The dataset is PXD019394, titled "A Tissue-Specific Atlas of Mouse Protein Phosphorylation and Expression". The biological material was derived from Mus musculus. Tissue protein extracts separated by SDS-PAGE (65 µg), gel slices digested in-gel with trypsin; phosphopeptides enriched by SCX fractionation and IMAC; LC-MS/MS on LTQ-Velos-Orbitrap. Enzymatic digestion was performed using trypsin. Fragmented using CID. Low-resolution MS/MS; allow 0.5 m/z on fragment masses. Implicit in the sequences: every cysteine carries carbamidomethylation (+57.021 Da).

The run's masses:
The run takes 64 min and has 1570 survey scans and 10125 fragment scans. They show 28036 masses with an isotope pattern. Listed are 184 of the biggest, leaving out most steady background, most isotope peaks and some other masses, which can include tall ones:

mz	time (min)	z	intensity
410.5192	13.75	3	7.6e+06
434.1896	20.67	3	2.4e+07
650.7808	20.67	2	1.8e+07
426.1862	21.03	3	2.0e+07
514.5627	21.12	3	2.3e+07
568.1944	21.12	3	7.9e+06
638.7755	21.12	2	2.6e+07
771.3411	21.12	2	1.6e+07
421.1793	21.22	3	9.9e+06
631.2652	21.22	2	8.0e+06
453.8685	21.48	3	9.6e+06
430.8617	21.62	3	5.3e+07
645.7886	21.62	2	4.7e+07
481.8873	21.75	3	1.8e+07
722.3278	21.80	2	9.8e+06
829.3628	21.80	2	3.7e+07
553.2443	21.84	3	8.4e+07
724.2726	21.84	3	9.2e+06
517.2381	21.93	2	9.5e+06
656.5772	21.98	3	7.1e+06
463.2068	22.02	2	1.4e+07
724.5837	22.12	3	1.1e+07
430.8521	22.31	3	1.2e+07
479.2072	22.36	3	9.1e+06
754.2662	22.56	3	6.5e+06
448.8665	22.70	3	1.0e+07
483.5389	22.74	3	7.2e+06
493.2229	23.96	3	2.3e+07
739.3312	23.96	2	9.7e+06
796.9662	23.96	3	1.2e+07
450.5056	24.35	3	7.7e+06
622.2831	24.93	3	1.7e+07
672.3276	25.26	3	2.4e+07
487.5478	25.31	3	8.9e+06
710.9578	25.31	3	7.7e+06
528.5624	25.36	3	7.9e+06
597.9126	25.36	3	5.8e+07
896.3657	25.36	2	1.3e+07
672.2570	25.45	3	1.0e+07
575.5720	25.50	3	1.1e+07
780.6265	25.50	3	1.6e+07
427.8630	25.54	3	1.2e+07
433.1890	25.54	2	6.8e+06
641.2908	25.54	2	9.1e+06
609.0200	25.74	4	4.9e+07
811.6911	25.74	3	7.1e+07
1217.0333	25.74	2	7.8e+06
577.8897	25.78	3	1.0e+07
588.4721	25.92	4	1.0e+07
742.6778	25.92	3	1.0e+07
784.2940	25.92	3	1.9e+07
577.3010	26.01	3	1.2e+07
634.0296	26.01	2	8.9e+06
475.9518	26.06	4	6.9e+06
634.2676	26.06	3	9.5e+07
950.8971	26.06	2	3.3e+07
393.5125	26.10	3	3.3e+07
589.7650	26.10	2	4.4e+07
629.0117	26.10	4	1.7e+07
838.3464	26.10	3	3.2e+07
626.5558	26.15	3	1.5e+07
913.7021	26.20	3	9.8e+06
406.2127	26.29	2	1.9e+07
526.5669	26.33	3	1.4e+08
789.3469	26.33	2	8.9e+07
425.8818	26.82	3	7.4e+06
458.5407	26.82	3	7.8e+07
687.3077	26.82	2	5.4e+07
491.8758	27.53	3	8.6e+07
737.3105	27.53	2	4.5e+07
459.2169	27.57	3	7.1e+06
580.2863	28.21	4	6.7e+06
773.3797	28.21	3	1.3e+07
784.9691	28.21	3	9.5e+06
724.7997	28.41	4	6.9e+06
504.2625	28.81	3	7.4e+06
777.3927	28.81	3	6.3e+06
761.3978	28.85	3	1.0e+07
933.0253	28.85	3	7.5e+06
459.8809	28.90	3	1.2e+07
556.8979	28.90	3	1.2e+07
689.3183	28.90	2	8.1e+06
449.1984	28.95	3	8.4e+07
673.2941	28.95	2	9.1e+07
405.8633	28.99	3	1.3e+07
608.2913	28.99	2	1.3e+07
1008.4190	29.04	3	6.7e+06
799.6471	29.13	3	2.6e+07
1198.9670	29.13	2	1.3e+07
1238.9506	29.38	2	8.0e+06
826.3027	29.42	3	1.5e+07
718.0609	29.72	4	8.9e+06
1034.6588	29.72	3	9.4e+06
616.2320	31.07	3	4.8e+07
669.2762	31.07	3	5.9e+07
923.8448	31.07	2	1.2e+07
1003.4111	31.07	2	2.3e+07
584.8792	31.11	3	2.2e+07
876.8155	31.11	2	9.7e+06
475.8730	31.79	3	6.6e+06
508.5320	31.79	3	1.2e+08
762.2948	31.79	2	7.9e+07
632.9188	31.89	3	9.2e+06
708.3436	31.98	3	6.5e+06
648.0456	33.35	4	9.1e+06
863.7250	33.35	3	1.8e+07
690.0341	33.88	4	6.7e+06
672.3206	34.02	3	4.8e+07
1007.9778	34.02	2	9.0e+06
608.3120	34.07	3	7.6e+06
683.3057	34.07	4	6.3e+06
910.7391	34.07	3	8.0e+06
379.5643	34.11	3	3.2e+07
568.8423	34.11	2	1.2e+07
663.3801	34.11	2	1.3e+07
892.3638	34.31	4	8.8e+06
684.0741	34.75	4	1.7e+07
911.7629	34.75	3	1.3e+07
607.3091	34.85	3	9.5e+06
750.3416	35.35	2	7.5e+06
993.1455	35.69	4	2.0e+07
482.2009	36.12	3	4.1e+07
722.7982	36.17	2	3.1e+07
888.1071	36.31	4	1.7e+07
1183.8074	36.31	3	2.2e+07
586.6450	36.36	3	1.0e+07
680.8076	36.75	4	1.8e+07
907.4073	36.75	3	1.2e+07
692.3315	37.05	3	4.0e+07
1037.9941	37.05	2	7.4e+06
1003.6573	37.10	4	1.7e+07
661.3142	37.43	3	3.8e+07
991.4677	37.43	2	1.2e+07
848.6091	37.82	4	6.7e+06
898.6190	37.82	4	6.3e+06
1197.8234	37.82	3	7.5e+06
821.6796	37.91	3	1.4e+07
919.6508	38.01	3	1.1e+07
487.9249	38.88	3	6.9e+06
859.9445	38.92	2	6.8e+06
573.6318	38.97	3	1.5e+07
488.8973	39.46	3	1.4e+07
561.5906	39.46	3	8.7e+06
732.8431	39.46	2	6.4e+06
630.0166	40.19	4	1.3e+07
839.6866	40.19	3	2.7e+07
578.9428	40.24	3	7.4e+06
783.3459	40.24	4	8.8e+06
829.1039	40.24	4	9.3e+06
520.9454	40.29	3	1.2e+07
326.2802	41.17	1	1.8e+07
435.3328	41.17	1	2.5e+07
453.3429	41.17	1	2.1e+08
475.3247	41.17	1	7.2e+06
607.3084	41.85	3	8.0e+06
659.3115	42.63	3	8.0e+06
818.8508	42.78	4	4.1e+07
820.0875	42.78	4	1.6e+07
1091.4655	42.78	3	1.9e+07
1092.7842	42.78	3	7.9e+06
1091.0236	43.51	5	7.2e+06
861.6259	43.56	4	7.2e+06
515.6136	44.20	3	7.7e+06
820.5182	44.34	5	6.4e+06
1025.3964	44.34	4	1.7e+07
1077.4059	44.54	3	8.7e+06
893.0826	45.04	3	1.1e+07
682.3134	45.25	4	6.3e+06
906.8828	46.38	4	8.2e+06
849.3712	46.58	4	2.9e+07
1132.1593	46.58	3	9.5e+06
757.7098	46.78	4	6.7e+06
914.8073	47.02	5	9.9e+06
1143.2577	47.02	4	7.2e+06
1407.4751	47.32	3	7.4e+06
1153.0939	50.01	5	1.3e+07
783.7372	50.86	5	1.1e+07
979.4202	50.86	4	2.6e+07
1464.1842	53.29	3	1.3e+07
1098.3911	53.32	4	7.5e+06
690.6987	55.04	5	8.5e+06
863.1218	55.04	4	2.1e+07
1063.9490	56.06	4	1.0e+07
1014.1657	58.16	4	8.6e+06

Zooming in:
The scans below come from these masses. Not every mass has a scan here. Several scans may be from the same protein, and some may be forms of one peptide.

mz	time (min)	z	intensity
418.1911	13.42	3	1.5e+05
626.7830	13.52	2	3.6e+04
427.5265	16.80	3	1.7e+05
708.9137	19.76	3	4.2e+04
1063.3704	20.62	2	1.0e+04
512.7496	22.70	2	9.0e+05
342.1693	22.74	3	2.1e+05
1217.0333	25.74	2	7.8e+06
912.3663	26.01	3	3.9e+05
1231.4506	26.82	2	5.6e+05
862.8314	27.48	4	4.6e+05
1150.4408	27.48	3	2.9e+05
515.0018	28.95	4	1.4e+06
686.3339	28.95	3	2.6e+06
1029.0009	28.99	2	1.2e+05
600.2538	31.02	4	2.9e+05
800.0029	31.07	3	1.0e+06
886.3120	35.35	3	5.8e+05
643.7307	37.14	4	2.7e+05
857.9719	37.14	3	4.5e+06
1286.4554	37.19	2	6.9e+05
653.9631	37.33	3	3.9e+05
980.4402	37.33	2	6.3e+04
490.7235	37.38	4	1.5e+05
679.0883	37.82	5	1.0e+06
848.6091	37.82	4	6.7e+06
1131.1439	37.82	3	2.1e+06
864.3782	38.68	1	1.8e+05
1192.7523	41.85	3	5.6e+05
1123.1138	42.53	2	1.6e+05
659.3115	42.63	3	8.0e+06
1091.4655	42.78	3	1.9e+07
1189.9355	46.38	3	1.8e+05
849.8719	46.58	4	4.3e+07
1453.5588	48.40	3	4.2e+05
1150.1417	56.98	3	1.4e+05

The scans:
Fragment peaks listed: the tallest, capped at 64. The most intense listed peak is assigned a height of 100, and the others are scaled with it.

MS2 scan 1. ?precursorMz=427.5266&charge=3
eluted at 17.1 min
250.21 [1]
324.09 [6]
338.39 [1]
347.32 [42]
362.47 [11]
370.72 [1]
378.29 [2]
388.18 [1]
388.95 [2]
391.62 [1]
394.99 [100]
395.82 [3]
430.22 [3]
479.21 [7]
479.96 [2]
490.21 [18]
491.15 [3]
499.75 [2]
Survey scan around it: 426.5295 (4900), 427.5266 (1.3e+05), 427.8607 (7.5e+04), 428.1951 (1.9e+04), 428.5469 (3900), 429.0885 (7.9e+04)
First choice: RS[Phospho]PS[Phospho]PPPARR (likely)
From: Serine/arginine repetitive matrix protein 1 (Srrm1, Q52KI8), if the peptide is right
Labelled peaks: 324.09 b2, 347.32 y6^2, 394.99 p-H3PO4^3, 430.22 y8-H3PO4^2, 479.21 y8^2, 490.21 b4-H3PO4, 491.15 b4-H3PO4 M+1

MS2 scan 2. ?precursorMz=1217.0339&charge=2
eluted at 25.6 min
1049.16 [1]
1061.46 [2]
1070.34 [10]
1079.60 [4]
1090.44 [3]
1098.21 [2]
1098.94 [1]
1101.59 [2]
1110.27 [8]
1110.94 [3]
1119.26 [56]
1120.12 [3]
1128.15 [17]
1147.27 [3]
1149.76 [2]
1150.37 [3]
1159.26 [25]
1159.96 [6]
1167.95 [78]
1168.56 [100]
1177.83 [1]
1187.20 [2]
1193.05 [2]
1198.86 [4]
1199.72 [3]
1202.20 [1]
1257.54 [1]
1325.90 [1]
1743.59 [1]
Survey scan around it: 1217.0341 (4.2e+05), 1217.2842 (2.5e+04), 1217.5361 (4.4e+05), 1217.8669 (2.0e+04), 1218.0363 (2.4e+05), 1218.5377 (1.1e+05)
First choice: RGASAS[Phospho]PQGRQS[Phospho]PS[Phospho]PSTRPIR (unlikely); alternatively RGAS[Phospho]AS[Phospho]PQGRQSPS[Phospho]PSTRPIR (unlikely); alternatively RGAS[Phospho]AS[Phospho]PQGRQS[Phospho]PSPSTRPIR (unlikely)
These differ only in where the modification sits.
From: Serine/arginine repetitive matrix protein 1 (Srrm1, Q52KI8), if the peptide is right
Labelled peaks under the best match: 1090.44 y9, 1159.26 b11-NH3 or y10-H3PO4, 1167.95 p-H3PO4^2

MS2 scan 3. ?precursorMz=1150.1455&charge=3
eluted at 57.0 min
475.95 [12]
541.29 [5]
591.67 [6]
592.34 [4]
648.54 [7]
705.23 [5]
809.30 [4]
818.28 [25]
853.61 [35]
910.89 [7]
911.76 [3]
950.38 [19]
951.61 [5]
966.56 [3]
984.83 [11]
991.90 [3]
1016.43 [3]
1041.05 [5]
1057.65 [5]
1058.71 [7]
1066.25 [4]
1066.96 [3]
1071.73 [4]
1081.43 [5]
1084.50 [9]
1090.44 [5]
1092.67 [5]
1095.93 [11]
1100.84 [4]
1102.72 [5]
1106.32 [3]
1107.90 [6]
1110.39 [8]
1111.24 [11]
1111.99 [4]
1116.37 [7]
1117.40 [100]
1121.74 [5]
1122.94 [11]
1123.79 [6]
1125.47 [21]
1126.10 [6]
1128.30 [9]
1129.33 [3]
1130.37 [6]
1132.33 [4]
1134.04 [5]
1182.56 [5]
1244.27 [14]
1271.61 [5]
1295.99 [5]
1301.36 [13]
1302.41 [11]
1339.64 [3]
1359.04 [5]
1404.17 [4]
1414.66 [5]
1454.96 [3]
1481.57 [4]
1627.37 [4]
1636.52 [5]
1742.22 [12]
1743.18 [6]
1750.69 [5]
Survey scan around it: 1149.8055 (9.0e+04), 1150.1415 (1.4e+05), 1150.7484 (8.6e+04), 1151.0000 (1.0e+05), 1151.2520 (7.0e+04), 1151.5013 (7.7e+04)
First choice: GDM[Oxidation]S[Phospho]DEDDENEFFDAPEIITMPENLGHKR with an M+1 precursor (confident)
From: Oxysterol-binding protein 1 (Osbp, Q3B7Z2)
Labelled peaks: 475.95 y8^2, 541.29 y9^2, 591.67 y10^2, 818.28 y14^2, 853.61 y15^2, 910.89 y16^2, 950.38 y8, 984.83 y17^2, 1081.43 y9, 1084.50 b19-H3PO4^2, 1106.32 b10-H3PO4, 1117.40 p-H3PO4^3, 1122.94 y19^2, 1182.56 y10, 1244.27 y21^2, 1301.36 y22^2, 1359.04 y23^2, 1627.37 b13, 1742.22 b14, 1743.18 b14 M+1

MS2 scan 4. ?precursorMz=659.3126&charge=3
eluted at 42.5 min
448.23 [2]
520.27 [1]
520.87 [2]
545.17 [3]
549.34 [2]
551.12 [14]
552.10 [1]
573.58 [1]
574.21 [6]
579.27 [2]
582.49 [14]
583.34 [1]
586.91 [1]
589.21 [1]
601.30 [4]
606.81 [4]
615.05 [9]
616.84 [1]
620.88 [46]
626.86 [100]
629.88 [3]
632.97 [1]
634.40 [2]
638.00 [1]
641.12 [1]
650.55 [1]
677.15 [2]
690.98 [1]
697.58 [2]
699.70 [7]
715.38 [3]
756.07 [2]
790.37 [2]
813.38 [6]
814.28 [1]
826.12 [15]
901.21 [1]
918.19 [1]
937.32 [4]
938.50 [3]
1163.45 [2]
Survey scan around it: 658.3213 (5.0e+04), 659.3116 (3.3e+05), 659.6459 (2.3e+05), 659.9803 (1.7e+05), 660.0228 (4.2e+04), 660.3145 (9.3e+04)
First choice: ASS[Phospho]PRPHPEFLQTLCR (likely); alternatively AS[Phospho]SPRPHPEFLQTLCR (unlikely)
These differ only in where the modification sits.
From: Integrator complex assembly factor BRAT1 (Brat1, Q8C3R1)
Labelled peaks under the best match: 551.12 y13^3, 582.49 y9^2, 601.30 b11-H3PO4^2, 606.81 y14^3, 626.86 p-H3PO4^3, 715.38 b7-H3PO4, 756.07 b13-H2O^2, 813.38 b7, 814.28 b7 M+1, 826.12 y13^2

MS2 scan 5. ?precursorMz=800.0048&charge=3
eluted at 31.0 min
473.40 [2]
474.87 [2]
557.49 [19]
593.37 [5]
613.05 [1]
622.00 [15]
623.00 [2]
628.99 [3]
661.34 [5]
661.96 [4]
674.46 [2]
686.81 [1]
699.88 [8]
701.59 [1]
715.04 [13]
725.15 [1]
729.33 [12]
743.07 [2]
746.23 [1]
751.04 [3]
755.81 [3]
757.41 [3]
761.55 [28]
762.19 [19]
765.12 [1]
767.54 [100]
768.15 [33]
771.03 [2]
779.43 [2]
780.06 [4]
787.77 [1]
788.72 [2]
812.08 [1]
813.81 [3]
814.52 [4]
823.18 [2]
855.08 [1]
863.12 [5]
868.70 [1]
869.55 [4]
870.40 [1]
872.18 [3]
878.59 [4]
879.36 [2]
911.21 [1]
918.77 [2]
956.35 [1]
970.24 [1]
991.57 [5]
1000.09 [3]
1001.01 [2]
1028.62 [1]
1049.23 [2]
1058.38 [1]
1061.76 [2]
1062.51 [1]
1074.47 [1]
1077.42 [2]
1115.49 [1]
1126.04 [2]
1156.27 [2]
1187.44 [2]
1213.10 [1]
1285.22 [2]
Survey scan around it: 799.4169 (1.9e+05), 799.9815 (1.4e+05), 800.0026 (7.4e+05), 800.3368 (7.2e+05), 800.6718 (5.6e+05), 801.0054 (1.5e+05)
First choice: DWDKES[Phospho]EGEEPAGGRAEAAASR (confident)
From: RRP15-like protein (Rrp15, Q9CYX7)
Labelled peaks: 473.40 y10^2, 557.49 y12^2, 622.00 y13^2, 674.46 b5, 715.04 y15^2, 729.33 y21-H3PO4^3, 767.54 p-H3PO4^3, 779.43 y16^2, 878.59 y18-H3PO4^2, 991.57 y19^2, 1000.09 y20-H3PO4^2, 1187.44 b10-H3PO4

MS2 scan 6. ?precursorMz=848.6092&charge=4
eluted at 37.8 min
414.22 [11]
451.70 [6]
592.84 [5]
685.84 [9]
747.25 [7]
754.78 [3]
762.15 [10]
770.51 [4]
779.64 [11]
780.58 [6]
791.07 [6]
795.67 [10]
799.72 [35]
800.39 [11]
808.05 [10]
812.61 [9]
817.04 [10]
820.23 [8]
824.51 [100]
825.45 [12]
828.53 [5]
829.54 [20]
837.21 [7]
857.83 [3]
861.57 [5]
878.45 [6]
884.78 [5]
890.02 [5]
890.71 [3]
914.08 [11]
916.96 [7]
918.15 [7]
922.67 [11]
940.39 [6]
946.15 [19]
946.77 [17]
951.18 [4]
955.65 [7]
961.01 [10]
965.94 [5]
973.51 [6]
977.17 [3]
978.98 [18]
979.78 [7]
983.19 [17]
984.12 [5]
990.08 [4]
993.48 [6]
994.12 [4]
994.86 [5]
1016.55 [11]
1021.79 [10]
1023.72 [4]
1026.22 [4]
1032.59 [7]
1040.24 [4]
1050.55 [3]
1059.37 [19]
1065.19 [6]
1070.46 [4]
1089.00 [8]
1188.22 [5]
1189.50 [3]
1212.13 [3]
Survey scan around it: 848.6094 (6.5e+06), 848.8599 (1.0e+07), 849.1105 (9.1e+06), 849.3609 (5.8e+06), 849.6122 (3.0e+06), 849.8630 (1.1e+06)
First choice: GAAEEADS[Phospho]EDS[Phospho]DAEEKPVKQEDFPKDLGPK (confident)
From: Tuftelin-interacting protein 11 (Tfip11, Q9ERA6)
Labelled peaks: 414.22 y4, 685.84 y18^3, 799.72 y14^2, 824.51 p-H3PO4^4, 922.67 b25-H3PO4^3 or y24-H3PO4^3, 940.39 b9, 946.77 b18-H3PO4^2 or b17^2, 961.01 b26-H3PO4^3, 978.98 y25^3, 1016.55 y9, 1021.79 y26^3

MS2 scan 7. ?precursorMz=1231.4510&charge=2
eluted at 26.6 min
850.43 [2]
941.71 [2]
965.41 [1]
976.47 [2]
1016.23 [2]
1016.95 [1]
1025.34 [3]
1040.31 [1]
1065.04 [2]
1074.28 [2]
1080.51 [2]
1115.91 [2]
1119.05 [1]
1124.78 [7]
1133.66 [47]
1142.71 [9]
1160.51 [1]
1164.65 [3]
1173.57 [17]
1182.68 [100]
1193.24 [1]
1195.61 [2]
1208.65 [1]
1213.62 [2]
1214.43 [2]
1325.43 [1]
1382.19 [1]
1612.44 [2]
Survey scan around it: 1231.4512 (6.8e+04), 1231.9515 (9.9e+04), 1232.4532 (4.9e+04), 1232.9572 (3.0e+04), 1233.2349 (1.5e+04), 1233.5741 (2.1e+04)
First choice: SLDS[Phospho]DES[Phospho]EDEDDDYQQKRK (possible); alternatively S[Phospho]LDSDES[Phospho]EDEDDDYQQKRK (unlikely); alternatively S[Phospho]LDS[Phospho]DESEDEDDDYQQKRK (unlikely)
These differ only in where the modification sits.
From: 28 kDa heat- and acid-stable phosphoprotein (Pdap1, Q3UHX2)
Labelled peaks under the best match: 941.71 y15-H3PO4^2, 1025.34 y16-H3PO4^2, 1040.31 b9-H3PO4, 1080.51 y8, 1182.68 p-H3PO4^2

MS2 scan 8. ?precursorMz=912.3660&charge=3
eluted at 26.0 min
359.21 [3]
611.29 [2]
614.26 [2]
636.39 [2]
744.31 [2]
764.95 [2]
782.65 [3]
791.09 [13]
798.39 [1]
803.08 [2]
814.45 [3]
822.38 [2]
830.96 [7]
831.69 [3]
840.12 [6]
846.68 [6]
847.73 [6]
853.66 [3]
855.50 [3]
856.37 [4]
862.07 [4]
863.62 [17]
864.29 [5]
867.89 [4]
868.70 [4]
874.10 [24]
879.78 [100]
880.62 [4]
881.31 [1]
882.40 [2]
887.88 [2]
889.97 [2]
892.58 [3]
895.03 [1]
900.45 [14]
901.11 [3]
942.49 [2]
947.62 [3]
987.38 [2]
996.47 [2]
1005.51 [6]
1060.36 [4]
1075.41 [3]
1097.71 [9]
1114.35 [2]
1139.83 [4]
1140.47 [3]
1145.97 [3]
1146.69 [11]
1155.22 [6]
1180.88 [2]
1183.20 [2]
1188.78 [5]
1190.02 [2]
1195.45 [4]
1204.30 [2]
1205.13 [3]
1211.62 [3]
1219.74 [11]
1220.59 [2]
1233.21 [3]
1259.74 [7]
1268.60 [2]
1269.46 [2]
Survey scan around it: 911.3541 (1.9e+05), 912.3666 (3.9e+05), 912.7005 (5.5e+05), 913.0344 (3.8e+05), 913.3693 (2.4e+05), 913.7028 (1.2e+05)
First choice: AQEDGQDS[Phospho]EDGPRGGSSEELHDSPR (likely); alternatively AQEDGQDSEDGPRGGS[Phospho]SEELHDSPR (unlikely); alternatively AQEDGQDSEDGPRGGSS[Phospho]EELHDSPR (unlikely)
These differ only in where the modification sits.
From: Hepatoma-derived growth factor-related protein 2 (Hdgfl2, Q3UMU9)
Labelled peaks under the best match: 359.21 y3, 744.31 b7, 791.09 y15^2, 879.78 p-H3PO4^3, 947.62 y18-H3PO4^2, 1097.71 y21-H3PO4^2, 1114.35 b11-H3PO4, 1139.83 b22-H3PO4^2, 1146.69 y21^2, 1219.74 y23-H3PO4^2

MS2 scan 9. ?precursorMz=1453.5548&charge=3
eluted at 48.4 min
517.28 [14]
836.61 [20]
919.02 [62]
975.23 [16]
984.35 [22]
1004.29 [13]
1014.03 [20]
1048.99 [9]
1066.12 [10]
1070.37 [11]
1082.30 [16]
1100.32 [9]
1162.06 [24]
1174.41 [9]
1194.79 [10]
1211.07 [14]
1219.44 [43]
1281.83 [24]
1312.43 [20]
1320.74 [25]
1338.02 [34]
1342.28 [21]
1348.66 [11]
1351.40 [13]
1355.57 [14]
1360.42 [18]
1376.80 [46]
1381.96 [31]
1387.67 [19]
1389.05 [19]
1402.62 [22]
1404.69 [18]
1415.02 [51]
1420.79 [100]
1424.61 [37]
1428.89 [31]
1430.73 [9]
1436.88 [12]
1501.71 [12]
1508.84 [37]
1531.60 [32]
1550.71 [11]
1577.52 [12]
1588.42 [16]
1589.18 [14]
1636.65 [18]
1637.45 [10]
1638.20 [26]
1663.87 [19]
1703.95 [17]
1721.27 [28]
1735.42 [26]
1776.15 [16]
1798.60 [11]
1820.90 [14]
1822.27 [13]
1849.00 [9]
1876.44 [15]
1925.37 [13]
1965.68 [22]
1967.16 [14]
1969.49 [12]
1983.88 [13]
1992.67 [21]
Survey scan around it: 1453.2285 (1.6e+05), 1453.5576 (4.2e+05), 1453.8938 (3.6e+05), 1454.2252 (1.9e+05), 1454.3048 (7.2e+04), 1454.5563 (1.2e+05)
First choice: NVSYKEDDDFET[Phospho]DS[Phospho]DDLIEMTGEGGDEQQDNSETIEK with an M+1 precursor (unlikely); alternatively NVS[Phospho]YKEDDDFETDS[Phospho]DDLIEMTGEGGDEQQDNSETIEK with an M+1 precursor (unlikely); alternatively NVS[Phospho]YKEDDDFET[Phospho]DSDDLIEMTGEGGDEQQDNSETIEK with an M+1 precursor (unlikely); alternatively NVS[Phospho]Y[Phospho]KEDDDFETDSDDLIEMTGEGGDEQQDNSETIEK with an M+1 precursor (unlikely)
These differ only in where the modification sits.
From: Chromodomain-helicase-DNA-binding protein 2 (Chd2, E9PZM4), if the peptide is right
Labelled peaks under the best match: 919.02 y17^2, 984.35 y18^2, 1048.99 y19^2, 1066.12 b9, 1082.30 b18-H3PO4^2, 1162.06 y21^2, 1219.44 y22^2, 1342.28 b11, 1351.40 y24-H2O^2, 1360.42 y24^2, 1381.96 y35^3, 1404.69 b23^2, 1415.02 y36^3, 1420.79 p-H3PO4^3, 1424.61 b24-H2O^2, 1508.84 y26^2, 1638.20 b13 or y28-NH3^2, 1703.95 y29^2, 1735.42 y16, 1820.90 b32-H3PO4^2, 1822.27 b15-H3PO4, 1992.67 b35-H3PO4^2

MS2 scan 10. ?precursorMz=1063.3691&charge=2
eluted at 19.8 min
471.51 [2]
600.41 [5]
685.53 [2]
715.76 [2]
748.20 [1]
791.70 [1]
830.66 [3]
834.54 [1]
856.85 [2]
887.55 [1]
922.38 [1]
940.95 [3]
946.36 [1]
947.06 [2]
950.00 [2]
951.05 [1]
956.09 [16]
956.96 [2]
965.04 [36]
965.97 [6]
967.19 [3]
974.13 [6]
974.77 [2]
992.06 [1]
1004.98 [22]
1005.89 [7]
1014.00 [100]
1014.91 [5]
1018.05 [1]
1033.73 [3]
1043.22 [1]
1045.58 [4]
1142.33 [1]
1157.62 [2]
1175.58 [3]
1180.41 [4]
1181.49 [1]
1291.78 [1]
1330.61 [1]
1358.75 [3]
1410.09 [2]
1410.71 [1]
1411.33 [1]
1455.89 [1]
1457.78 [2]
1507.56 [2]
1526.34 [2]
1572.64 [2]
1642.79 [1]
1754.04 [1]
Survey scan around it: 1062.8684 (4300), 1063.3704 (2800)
First choice: KQES[Phospho]S[Phospho]DDDDDDDEAPKR with an M+1 precursor (likely)
From: Chromodomain-helicase-DNA-binding protein 2 (Chd2, E9PZM4), if the peptide is right
Labelled peaks: 600.41 y5, 830.66 y7, 1014.00 p-H3PO4^2, 1157.62 y10-H2O, 1175.58 y10, 1180.41 b9, 1181.49 b9 M+1

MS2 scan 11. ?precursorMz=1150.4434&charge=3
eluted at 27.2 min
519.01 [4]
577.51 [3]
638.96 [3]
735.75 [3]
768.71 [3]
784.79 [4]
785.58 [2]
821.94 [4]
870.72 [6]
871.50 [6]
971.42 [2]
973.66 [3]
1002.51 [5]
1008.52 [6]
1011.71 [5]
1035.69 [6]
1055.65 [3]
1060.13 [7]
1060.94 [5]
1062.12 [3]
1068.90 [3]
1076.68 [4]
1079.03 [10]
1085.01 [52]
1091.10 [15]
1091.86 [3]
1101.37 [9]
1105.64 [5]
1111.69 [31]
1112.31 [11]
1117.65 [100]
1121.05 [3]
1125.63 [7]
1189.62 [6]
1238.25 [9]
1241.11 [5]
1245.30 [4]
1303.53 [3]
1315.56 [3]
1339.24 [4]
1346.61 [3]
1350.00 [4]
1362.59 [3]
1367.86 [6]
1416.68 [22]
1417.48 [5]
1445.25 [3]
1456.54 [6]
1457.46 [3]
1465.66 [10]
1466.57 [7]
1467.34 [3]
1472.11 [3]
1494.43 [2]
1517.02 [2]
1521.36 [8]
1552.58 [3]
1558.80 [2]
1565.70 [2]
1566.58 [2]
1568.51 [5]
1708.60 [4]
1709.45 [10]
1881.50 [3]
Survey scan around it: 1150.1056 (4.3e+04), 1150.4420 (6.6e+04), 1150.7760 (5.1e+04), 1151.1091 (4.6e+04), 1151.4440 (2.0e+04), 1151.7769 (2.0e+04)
First choice: SCAAEPEVEPEAHEGDGDKKGSAEGS[Phospho]S[Phospho]DEEGK with an M+1 precursor (possible); alternatively SCAAEPEVEPEAHEGDGDKKGS[Phospho]AEGS[Phospho]SDEEGK with an M+1 precursor (unlikely); alternatively SCAAEPEVEPEAHEGDGDKKGS[Phospho]AEGSS[Phospho]DEEGK with an M+1 precursor (unlikely)
These differ only in where the modification sits.
From: Hepatoma-derived growth factor (Hdgf, P51859)
Labelled peaks under the best match: 735.75 y14-H3PO4^2, 870.72 y16^2, 1101.37 b31^3, 1117.65 p-H3PO4^3, 1125.63 y21^2, 1189.62 y23-H3PO4^2, 1238.25 y23^2 or y11-NH3, 1241.11 b24^2, 1416.68 y27-H3PO4^2, 1445.25 b28-H3PO4^2, 1465.66 y27^2, 1558.80 b29^2, 1568.51 y14, 1708.60 b16

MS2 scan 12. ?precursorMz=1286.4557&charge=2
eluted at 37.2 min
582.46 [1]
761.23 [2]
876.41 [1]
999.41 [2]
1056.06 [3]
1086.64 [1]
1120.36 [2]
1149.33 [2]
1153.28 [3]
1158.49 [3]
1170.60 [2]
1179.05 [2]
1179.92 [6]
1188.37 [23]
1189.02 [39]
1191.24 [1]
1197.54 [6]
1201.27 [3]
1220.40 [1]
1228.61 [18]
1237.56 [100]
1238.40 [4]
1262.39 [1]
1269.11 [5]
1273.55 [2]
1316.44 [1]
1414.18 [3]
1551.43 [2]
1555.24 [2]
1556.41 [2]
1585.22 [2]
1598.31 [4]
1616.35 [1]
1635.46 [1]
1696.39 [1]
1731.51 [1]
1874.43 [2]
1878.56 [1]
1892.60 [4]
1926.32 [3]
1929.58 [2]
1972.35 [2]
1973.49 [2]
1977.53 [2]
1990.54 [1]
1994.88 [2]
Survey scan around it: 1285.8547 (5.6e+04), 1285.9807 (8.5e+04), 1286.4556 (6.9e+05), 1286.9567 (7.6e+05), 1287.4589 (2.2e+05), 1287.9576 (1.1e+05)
First choice: HEAEDCKFS[Phospho]DDS[Phospho]DDDFVQPR (probable)
From: Transcription intermediary factor 1-alpha (Trim24, Q64127)
Labelled peaks: 761.23 y6, 999.41 b8-H2O, 1153.28 y18^2, 1158.49 y9, 1201.27 b10-H3PO4, 1237.56 p-H3PO4^2, 1316.44 b11-H3PO4, 1414.18 b11, 1555.24 y12, 1556.41 y12 M+1, 1598.31 b13-H3PO4, 1696.39 b13, 1892.60 y15-H3PO4, 1926.32 b15, 1972.35 y15-H2O

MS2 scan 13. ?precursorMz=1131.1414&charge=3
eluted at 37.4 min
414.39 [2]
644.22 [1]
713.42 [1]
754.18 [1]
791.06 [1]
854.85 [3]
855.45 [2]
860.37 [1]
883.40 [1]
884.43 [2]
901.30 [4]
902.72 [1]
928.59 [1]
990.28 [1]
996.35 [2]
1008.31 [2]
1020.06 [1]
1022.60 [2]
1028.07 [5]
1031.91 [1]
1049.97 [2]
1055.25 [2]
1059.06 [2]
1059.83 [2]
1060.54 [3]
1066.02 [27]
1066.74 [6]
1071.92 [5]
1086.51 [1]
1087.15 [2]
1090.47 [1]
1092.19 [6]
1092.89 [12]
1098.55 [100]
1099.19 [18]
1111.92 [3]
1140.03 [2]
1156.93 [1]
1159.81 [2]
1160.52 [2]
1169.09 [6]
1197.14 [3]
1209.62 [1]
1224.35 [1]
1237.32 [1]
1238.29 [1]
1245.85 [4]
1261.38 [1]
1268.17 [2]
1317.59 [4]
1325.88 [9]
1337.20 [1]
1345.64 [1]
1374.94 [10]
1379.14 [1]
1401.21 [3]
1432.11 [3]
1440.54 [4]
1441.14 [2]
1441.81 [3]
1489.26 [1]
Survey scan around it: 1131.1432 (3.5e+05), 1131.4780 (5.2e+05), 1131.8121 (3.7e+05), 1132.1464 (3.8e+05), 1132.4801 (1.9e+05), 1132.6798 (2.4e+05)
First choice: GAAEEADS[Phospho]EDS[Phospho]DAEEKPVKQEDFPKDLGPK (probable)
From: Tuftelin-interacting protein 11 (Tfip11, Q9ERA6)
Labelled peaks: 1028.07 y18^2, 1055.25 b10, 1059.83 b19^2, 1098.55 p-H3PO4^3, 1169.09 y20^2, 1197.14 b22-H3PO4^2, 1245.85 b22^2, 1325.88 y23-H3PO4^2, 1374.94 y23^2, 1440.54 b26-H3PO4^2

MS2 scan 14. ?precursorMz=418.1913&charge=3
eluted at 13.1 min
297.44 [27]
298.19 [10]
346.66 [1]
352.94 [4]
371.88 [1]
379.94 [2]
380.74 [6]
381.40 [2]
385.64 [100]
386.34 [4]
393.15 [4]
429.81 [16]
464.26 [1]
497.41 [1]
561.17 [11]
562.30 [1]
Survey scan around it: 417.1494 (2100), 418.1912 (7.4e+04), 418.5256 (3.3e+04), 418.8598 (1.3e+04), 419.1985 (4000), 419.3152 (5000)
First choice: RAS[Phospho]PS[Phospho]PPPKR (probable)
From: Serine/arginine repetitive matrix protein 1 (Srrm1, Q52KI8)
Labelled peaks: 297.44 y5^2 or b3-H3PO4, 380.74 y7-H3PO4^2, 385.64 p-H3PO4^3, 429.81 y7^2, 561.17 b5-H3PO4, 562.30 b5-H3PO4 M+1

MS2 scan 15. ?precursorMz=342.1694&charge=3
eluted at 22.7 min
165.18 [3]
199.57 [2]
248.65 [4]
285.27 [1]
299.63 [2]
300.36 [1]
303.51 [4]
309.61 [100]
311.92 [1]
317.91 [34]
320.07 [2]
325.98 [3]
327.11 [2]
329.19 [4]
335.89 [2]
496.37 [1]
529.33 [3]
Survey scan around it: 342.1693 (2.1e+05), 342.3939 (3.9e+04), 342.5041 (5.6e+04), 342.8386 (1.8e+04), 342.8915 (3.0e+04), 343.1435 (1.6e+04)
First choice: SRVSVS[Phospho]PGR (probable)
From: Serine/arginine repetitive matrix protein 1 (Srrm1, Q52KI8)
Labelled peaks: 165.18 y3^2, 199.57 y4-H3PO4^2, 248.65 y4^2, 309.61 p-H3PO4^3, 329.19 y3, 529.33 b5

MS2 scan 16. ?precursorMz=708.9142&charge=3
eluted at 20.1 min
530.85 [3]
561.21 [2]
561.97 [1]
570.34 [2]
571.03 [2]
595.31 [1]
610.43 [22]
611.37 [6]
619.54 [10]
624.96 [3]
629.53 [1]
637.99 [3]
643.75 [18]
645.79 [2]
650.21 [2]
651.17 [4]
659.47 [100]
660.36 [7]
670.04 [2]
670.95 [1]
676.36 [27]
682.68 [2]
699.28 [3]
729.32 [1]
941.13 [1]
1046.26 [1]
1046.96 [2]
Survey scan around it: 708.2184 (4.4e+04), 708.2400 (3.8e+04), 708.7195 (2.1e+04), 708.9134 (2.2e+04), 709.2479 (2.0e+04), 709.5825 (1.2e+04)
First choice: KQES[Phospho]S[Phospho]DDDDDDDEAPKR (possible)
From: Chromodomain-helicase-DNA-binding protein 2 (Chd2, E9PZM4), if the peptide is right
Labelled peaks: 530.85 y9^2, 651.17 b16^3, 676.36 p-H3PO4^3

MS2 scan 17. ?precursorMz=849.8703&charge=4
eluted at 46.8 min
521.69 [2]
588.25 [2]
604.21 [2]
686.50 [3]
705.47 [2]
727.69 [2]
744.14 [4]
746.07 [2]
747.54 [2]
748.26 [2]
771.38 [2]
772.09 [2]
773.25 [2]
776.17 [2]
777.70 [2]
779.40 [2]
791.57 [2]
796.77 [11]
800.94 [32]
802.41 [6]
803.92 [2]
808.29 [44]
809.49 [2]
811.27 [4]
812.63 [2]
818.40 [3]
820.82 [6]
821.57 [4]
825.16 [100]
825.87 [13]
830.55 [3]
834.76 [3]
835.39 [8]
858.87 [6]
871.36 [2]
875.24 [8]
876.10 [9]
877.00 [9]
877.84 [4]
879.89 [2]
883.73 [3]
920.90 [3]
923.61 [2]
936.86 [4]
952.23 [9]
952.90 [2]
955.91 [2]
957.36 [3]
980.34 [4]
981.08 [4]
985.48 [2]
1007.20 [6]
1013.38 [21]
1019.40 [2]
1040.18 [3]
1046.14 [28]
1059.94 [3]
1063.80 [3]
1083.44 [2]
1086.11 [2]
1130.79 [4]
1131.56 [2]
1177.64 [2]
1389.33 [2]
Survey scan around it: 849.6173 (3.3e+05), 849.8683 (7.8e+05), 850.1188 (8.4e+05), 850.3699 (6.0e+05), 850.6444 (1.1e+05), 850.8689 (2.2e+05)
First choice: no reliable match

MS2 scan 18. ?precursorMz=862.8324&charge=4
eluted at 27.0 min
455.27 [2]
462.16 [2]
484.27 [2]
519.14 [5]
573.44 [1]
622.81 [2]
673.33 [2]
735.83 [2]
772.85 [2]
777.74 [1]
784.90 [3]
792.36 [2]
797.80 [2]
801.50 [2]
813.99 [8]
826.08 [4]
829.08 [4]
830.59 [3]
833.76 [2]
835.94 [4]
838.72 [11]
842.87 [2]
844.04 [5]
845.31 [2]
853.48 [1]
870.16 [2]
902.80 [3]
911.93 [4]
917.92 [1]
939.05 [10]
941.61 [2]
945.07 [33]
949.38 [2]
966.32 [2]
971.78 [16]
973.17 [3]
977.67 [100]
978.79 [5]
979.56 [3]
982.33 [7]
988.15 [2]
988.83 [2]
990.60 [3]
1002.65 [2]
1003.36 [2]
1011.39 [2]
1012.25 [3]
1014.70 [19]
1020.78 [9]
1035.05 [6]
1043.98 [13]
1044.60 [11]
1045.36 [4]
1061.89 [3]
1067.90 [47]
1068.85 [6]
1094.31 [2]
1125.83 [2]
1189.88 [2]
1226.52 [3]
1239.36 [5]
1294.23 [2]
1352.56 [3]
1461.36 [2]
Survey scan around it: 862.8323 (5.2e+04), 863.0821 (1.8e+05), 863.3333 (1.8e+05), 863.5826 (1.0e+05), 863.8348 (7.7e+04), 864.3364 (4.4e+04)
First choice: SCAAEPEVEPEAHEGDGDKKGSAEGS[Phospho]S[Phospho]DEEGK (possible); alternatively SCAAEPEVEPEAHEGDGDKKGS[Phospho]AEGS[Phospho]SDEEGK (unlikely); alternatively SCAAEPEVEPEAHEGDGDKKGS[Phospho]AEGSS[Phospho]DEEGK (unlikely)
These differ only in where the modification sits.
From: Hepatoma-derived growth factor (Hdgf, P51859)
Labelled peaks under the best match: 519.14 b5, 838.72 p-H3PO4^4, 844.04 b8, 870.16 y8-H3PO4, 939.05 y26-H2O^3, 945.07 y26^3, 973.17 b9, 977.67 y27^3, 1012.25 y19-H2O^2, 1014.70 y28-NH3^3 or y28-H2O^3, 1043.98 y29^3, 1067.90 y30^3, 1352.56 y25^2

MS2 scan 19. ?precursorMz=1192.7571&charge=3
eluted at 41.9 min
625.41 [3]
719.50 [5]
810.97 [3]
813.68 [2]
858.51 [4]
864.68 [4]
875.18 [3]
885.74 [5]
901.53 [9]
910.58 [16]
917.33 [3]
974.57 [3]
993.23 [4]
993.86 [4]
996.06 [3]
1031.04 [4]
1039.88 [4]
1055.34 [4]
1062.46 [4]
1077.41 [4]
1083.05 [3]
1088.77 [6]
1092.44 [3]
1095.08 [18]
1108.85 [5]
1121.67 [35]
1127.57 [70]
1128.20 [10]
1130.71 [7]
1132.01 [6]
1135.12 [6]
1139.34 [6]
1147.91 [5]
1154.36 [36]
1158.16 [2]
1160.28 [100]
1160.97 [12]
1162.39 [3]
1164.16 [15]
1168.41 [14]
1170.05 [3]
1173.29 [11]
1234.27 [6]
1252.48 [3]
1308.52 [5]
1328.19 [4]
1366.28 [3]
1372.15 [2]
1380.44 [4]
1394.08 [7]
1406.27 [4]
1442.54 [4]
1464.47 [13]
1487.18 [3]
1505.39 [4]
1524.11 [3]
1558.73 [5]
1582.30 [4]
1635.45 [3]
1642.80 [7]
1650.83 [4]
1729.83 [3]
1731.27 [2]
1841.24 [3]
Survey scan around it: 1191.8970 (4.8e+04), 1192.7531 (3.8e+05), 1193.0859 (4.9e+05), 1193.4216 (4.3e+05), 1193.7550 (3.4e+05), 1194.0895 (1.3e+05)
First choice: AES[Phospho]S[Phospho]DS[Phospho]GAES[Phospho]EEEEAQEELKGAEQSGSDDKK (likely)
From: Acyl-CoA-binding domain-containing protein 5 (Acbd5, Q5XG73), if the peptide is right
Labelled peaks: 625.41 y12^2, 810.97 y15^2, 875.18 y16^2, 901.53 y17-H2O^2, 910.58 y17^2, 1095.08 y20-H2O^2, 1121.67 y11, 1160.28 p-H3PO4^3, 1164.16 b19^2, 1168.41 y21^2, 1464.47 b25^2 or y26^2

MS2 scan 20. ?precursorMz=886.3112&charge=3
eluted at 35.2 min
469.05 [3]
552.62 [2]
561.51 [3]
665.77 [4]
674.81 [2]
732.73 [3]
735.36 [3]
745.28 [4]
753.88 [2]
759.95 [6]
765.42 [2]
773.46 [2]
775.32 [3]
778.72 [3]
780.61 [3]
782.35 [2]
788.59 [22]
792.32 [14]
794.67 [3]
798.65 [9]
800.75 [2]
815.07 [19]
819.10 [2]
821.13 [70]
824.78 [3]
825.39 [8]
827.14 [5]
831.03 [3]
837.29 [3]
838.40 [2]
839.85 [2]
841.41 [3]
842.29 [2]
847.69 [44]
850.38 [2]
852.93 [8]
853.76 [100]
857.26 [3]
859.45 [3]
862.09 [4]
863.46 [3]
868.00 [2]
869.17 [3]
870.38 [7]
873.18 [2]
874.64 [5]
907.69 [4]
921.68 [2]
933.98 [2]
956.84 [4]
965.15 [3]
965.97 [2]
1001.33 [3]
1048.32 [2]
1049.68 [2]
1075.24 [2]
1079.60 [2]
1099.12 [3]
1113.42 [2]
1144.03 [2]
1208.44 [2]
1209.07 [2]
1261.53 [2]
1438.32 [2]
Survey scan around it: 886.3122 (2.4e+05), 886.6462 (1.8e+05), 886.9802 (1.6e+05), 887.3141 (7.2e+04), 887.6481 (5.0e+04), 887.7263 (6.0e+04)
First choice: SPGKLFDS[Phospho]S[Phospho]DDEDS[Phospho]DSKEDSTR (possible); alternatively SPGKLFDS[Phospho]S[Phospho]DDEDSDS[Phospho]KEDSTR (unlikely); alternatively SPGKLFDS[Phospho]S[Phospho]DDEDSDSKEDS[Phospho]TR (unlikely); alternatively S[Phospho]PGKLFDSS[Phospho]DDEDS[Phospho]DSKEDSTR (unlikely)
These differ only in where the modification sits.
From: Nucleolar protein 8 (Nol8, Q3UHX0), if the peptide is right
Labelled peaks under the best match: 674.81 y11^2, 735.36 y6, 745.28 b7, 788.59 b20-H2O^3, 792.32 y20-H3PO4^3, 853.76 p-H3PO4^3, 869.17 b15-H3PO4^2, 907.69 y15-H3PO4^2, 956.84 y15^2, 1099.12 b19-H3PO4^2, 1208.44 y19^2

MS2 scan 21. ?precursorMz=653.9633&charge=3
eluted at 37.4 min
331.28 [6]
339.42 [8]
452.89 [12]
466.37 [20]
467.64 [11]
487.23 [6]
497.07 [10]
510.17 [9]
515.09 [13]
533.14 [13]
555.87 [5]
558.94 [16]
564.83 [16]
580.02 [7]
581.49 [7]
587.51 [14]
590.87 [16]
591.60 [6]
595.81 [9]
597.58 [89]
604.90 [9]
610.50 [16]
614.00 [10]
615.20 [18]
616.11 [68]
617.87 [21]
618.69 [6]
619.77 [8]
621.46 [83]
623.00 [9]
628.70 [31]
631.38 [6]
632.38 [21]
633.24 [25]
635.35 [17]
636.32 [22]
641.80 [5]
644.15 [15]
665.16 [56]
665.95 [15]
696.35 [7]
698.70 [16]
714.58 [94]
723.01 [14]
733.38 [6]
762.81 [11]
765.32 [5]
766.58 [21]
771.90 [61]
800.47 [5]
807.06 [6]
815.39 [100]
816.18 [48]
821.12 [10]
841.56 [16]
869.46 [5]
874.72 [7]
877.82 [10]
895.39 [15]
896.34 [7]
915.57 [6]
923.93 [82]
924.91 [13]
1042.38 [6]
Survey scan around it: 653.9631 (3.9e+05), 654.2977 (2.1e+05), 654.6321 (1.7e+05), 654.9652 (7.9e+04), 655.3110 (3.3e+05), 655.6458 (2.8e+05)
First choice: IGCSDVPDLVRDS[Phospho]PHGR (confident)
From: DNA excision repair protein ERCC-5 (Ercc5, B2RUC3)
Labelled peaks: 331.28 b3, 452.89 y7^2, 466.37 y4, 533.14 b5, 558.94 y9^2, 597.58 y15^3, 616.11 y11-H3PO4^2 or y10^2, 621.46 p-H3PO4^3, 632.38 b6, 633.24 y5, 665.16 y11^2, 714.58 y12^2, 723.01 y13-H3PO4^2, 766.58 y14-H3PO4^2, 771.90 y13^2, 815.39 y14^2, 895.39 y15^2, 923.93 y16^2

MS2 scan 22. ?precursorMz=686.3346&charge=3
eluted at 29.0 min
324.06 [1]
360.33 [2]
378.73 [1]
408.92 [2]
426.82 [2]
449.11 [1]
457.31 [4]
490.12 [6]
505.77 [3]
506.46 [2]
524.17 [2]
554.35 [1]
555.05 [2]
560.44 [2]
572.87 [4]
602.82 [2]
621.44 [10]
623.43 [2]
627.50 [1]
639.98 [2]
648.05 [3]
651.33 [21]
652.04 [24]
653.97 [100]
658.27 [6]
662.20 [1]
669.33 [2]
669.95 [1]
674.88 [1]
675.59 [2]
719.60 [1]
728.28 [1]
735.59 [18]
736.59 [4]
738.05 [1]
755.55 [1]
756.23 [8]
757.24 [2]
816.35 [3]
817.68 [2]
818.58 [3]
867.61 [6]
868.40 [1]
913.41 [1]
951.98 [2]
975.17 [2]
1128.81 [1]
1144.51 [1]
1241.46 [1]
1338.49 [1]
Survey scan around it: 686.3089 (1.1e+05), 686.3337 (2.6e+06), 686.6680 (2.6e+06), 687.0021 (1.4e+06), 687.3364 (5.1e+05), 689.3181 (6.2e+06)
First choice: RS[Phospho]PS[Phospho]PAPPPPPPPPPPRR (confident)
From: Serine/arginine repetitive matrix protein 1 (Srrm1, Q52KI8)
Labelled peaks: 408.92 y7^2, 457.31 y8^2, 490.12 b4-H3PO4, 505.77 y9^2, 621.44 b11^2, 651.33 y12^2, 653.97 p-H3PO4^3, 658.27 b6-H3PO4, 669.33 b13-H3PO4^2, 735.59 y14^2, 756.23 b6, 757.24 b6 M+1, 816.35 y7, 818.58 y16-H3PO4^2, 867.61 y16^2

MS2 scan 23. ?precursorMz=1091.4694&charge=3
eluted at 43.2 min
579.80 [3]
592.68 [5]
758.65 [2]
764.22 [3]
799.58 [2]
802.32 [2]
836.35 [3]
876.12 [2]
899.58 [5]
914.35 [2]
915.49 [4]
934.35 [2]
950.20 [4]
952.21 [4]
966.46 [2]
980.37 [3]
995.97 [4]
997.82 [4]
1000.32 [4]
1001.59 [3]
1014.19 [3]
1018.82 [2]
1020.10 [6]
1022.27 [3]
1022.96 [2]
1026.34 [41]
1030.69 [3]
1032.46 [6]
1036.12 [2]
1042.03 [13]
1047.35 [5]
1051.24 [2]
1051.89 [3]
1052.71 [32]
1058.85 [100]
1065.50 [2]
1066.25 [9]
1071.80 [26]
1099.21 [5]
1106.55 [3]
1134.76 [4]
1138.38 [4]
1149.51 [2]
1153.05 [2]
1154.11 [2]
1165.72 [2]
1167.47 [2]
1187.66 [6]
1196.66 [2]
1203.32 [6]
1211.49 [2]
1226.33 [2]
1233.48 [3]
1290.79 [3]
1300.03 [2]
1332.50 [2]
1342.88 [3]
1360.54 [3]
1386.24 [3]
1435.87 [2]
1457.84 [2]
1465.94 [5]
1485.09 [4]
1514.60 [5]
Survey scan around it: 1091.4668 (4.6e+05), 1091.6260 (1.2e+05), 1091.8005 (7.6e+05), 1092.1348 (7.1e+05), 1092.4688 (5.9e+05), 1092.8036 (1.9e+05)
First choice: not identified

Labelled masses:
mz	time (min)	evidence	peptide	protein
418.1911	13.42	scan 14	RAS[Phospho]PS[Phospho]PPPKR	Srrm1
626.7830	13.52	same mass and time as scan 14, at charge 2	RAS[Phospho]PS[Phospho]PPPKR	Srrm1
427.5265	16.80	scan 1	RS[Phospho]PS[Phospho]PPPARR (uncertain)	Srrm1, if the peptide is right
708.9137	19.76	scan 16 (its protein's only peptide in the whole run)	KQES[Phospho]S[Phospho]DDDDDDDEAPKR (uncertain)	Chd2, if the peptide is right (rests on one peptide)
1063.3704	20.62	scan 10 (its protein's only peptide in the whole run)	KQES[Phospho]S[Phospho]DDDDDDDEAPKR with an M+1 precursor (uncertain)	Chd2, if the peptide is right (rests on one peptide)
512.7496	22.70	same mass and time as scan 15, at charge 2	SRVSVS[Phospho]PGR	Srrm1
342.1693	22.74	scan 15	SRVSVS[Phospho]PGR	Srrm1
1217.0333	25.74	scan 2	RGASAS[Phospho]PQGRQS[Phospho]PS[Phospho]PSTRPIR (only a guess)	Srrm1, if the peptide is right
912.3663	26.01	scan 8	AQEDGQDS[Phospho]EDGPRGGSSEELHDSPR (site uncertain)	Hdgfl2
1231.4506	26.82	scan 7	SLDS[Phospho]DES[Phospho]EDEDDDYQQKRK (site uncertain)	Pdap1
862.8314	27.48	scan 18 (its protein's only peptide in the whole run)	SCAAEPEVEPEAHEGDGDKKGSAEGS[Phospho]S[Phospho]DEEGK (site uncertain)	Hdgf (rests on one peptide)
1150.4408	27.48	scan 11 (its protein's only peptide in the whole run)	SCAAEPEVEPEAHEGDGDKKGSAEGS[Phospho]S[Phospho]DEEGK with an M+1 precursor (site uncertain)	Hdgf (rests on one peptide)
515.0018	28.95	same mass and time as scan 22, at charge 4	RS[Phospho]PS[Phospho]PAPPPPPPPPPPRR	Srrm1
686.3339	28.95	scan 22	RS[Phospho]PS[Phospho]PAPPPPPPPPPPRR	Srrm1
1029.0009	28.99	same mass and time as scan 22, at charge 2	RS[Phospho]PS[Phospho]PAPPPPPPPPPPRR	Srrm1
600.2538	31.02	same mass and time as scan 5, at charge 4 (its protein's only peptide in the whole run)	DWDKES[Phospho]EGEEPAGGRAEAAASR	Rrp15 (rests on one peptide)
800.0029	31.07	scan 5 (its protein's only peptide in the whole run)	DWDKES[Phospho]EGEEPAGGRAEAAASR	Rrp15 (rests on one peptide)
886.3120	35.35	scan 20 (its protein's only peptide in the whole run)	SPGKLFDS[Phospho]S[Phospho]DDEDS[Phospho]DSKEDSTR (only a guess)	Nol8, if the peptide is right (rests on one peptide)
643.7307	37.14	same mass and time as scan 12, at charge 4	HEAEDCKFS[Phospho]DDS[Phospho]DDDFVQPR	Trim24
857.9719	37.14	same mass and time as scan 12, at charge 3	HEAEDCKFS[Phospho]DDS[Phospho]DDDFVQPR	Trim24
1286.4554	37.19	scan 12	HEAEDCKFS[Phospho]DDS[Phospho]DDDFVQPR	Trim24
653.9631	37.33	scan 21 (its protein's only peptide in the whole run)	IGCSDVPDLVRDS[Phospho]PHGR	Ercc5 (rests on one peptide)
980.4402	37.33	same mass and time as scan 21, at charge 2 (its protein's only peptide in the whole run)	IGCSDVPDLVRDS[Phospho]PHGR	Ercc5 (rests on one peptide)
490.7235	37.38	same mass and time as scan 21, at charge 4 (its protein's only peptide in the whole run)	IGCSDVPDLVRDS[Phospho]PHGR	Ercc5 (rests on one peptide)
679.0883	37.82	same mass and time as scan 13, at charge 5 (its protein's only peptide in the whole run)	GAAEEADS[Phospho]EDS[Phospho]DAEEKPVKQEDFPKDLGPK	Tfip11 (rests on one peptide)
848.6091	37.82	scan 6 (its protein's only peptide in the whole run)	GAAEEADS[Phospho]EDS[Phospho]DAEEKPVKQEDFPKDLGPK	Tfip11 (rests on one peptide)
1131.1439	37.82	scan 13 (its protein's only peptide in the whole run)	GAAEEADS[Phospho]EDS[Phospho]DAEEKPVKQEDFPKDLGPK	Tfip11 (rests on one peptide)
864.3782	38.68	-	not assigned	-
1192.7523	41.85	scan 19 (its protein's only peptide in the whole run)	AES[Phospho]S[Phospho]DS[Phospho]GAES[Phospho]EEEEAQEELKGAEQSGSDDKK (uncertain)	Acbd5, if the peptide is right (rests on one peptide)
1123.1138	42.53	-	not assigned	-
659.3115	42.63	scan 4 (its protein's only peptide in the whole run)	ASS[Phospho]PRPHPEFLQTLCR (site uncertain)	Brat1 (rests on one peptide)
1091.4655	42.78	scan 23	not assigned	-
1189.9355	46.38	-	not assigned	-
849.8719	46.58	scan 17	not assigned	-
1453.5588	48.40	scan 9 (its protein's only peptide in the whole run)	NVSYKEDDDFET[Phospho]DS[Phospho]DDLIEMTGEGGDEQQDNSETIEK with an M+1 precursor (only a guess)	Chd2, if the peptide is right (rests on one peptide)
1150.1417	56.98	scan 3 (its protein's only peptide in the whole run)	GDM[Oxidation]S[Phospho]DEDDENEFFDAPEIITMPENLGHKR with an M+1 precursor	Osbp (rests on one peptide)

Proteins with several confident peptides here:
- Scans 14, 15 and 22: 3 peptides of Serine/arginine repetitive matrix protein 1 (Srrm1, Q52KI8). These scans cover residues 424-432, 571-588 and 643-652 of its 946 residues. Scans 1 and 2 may belong here too.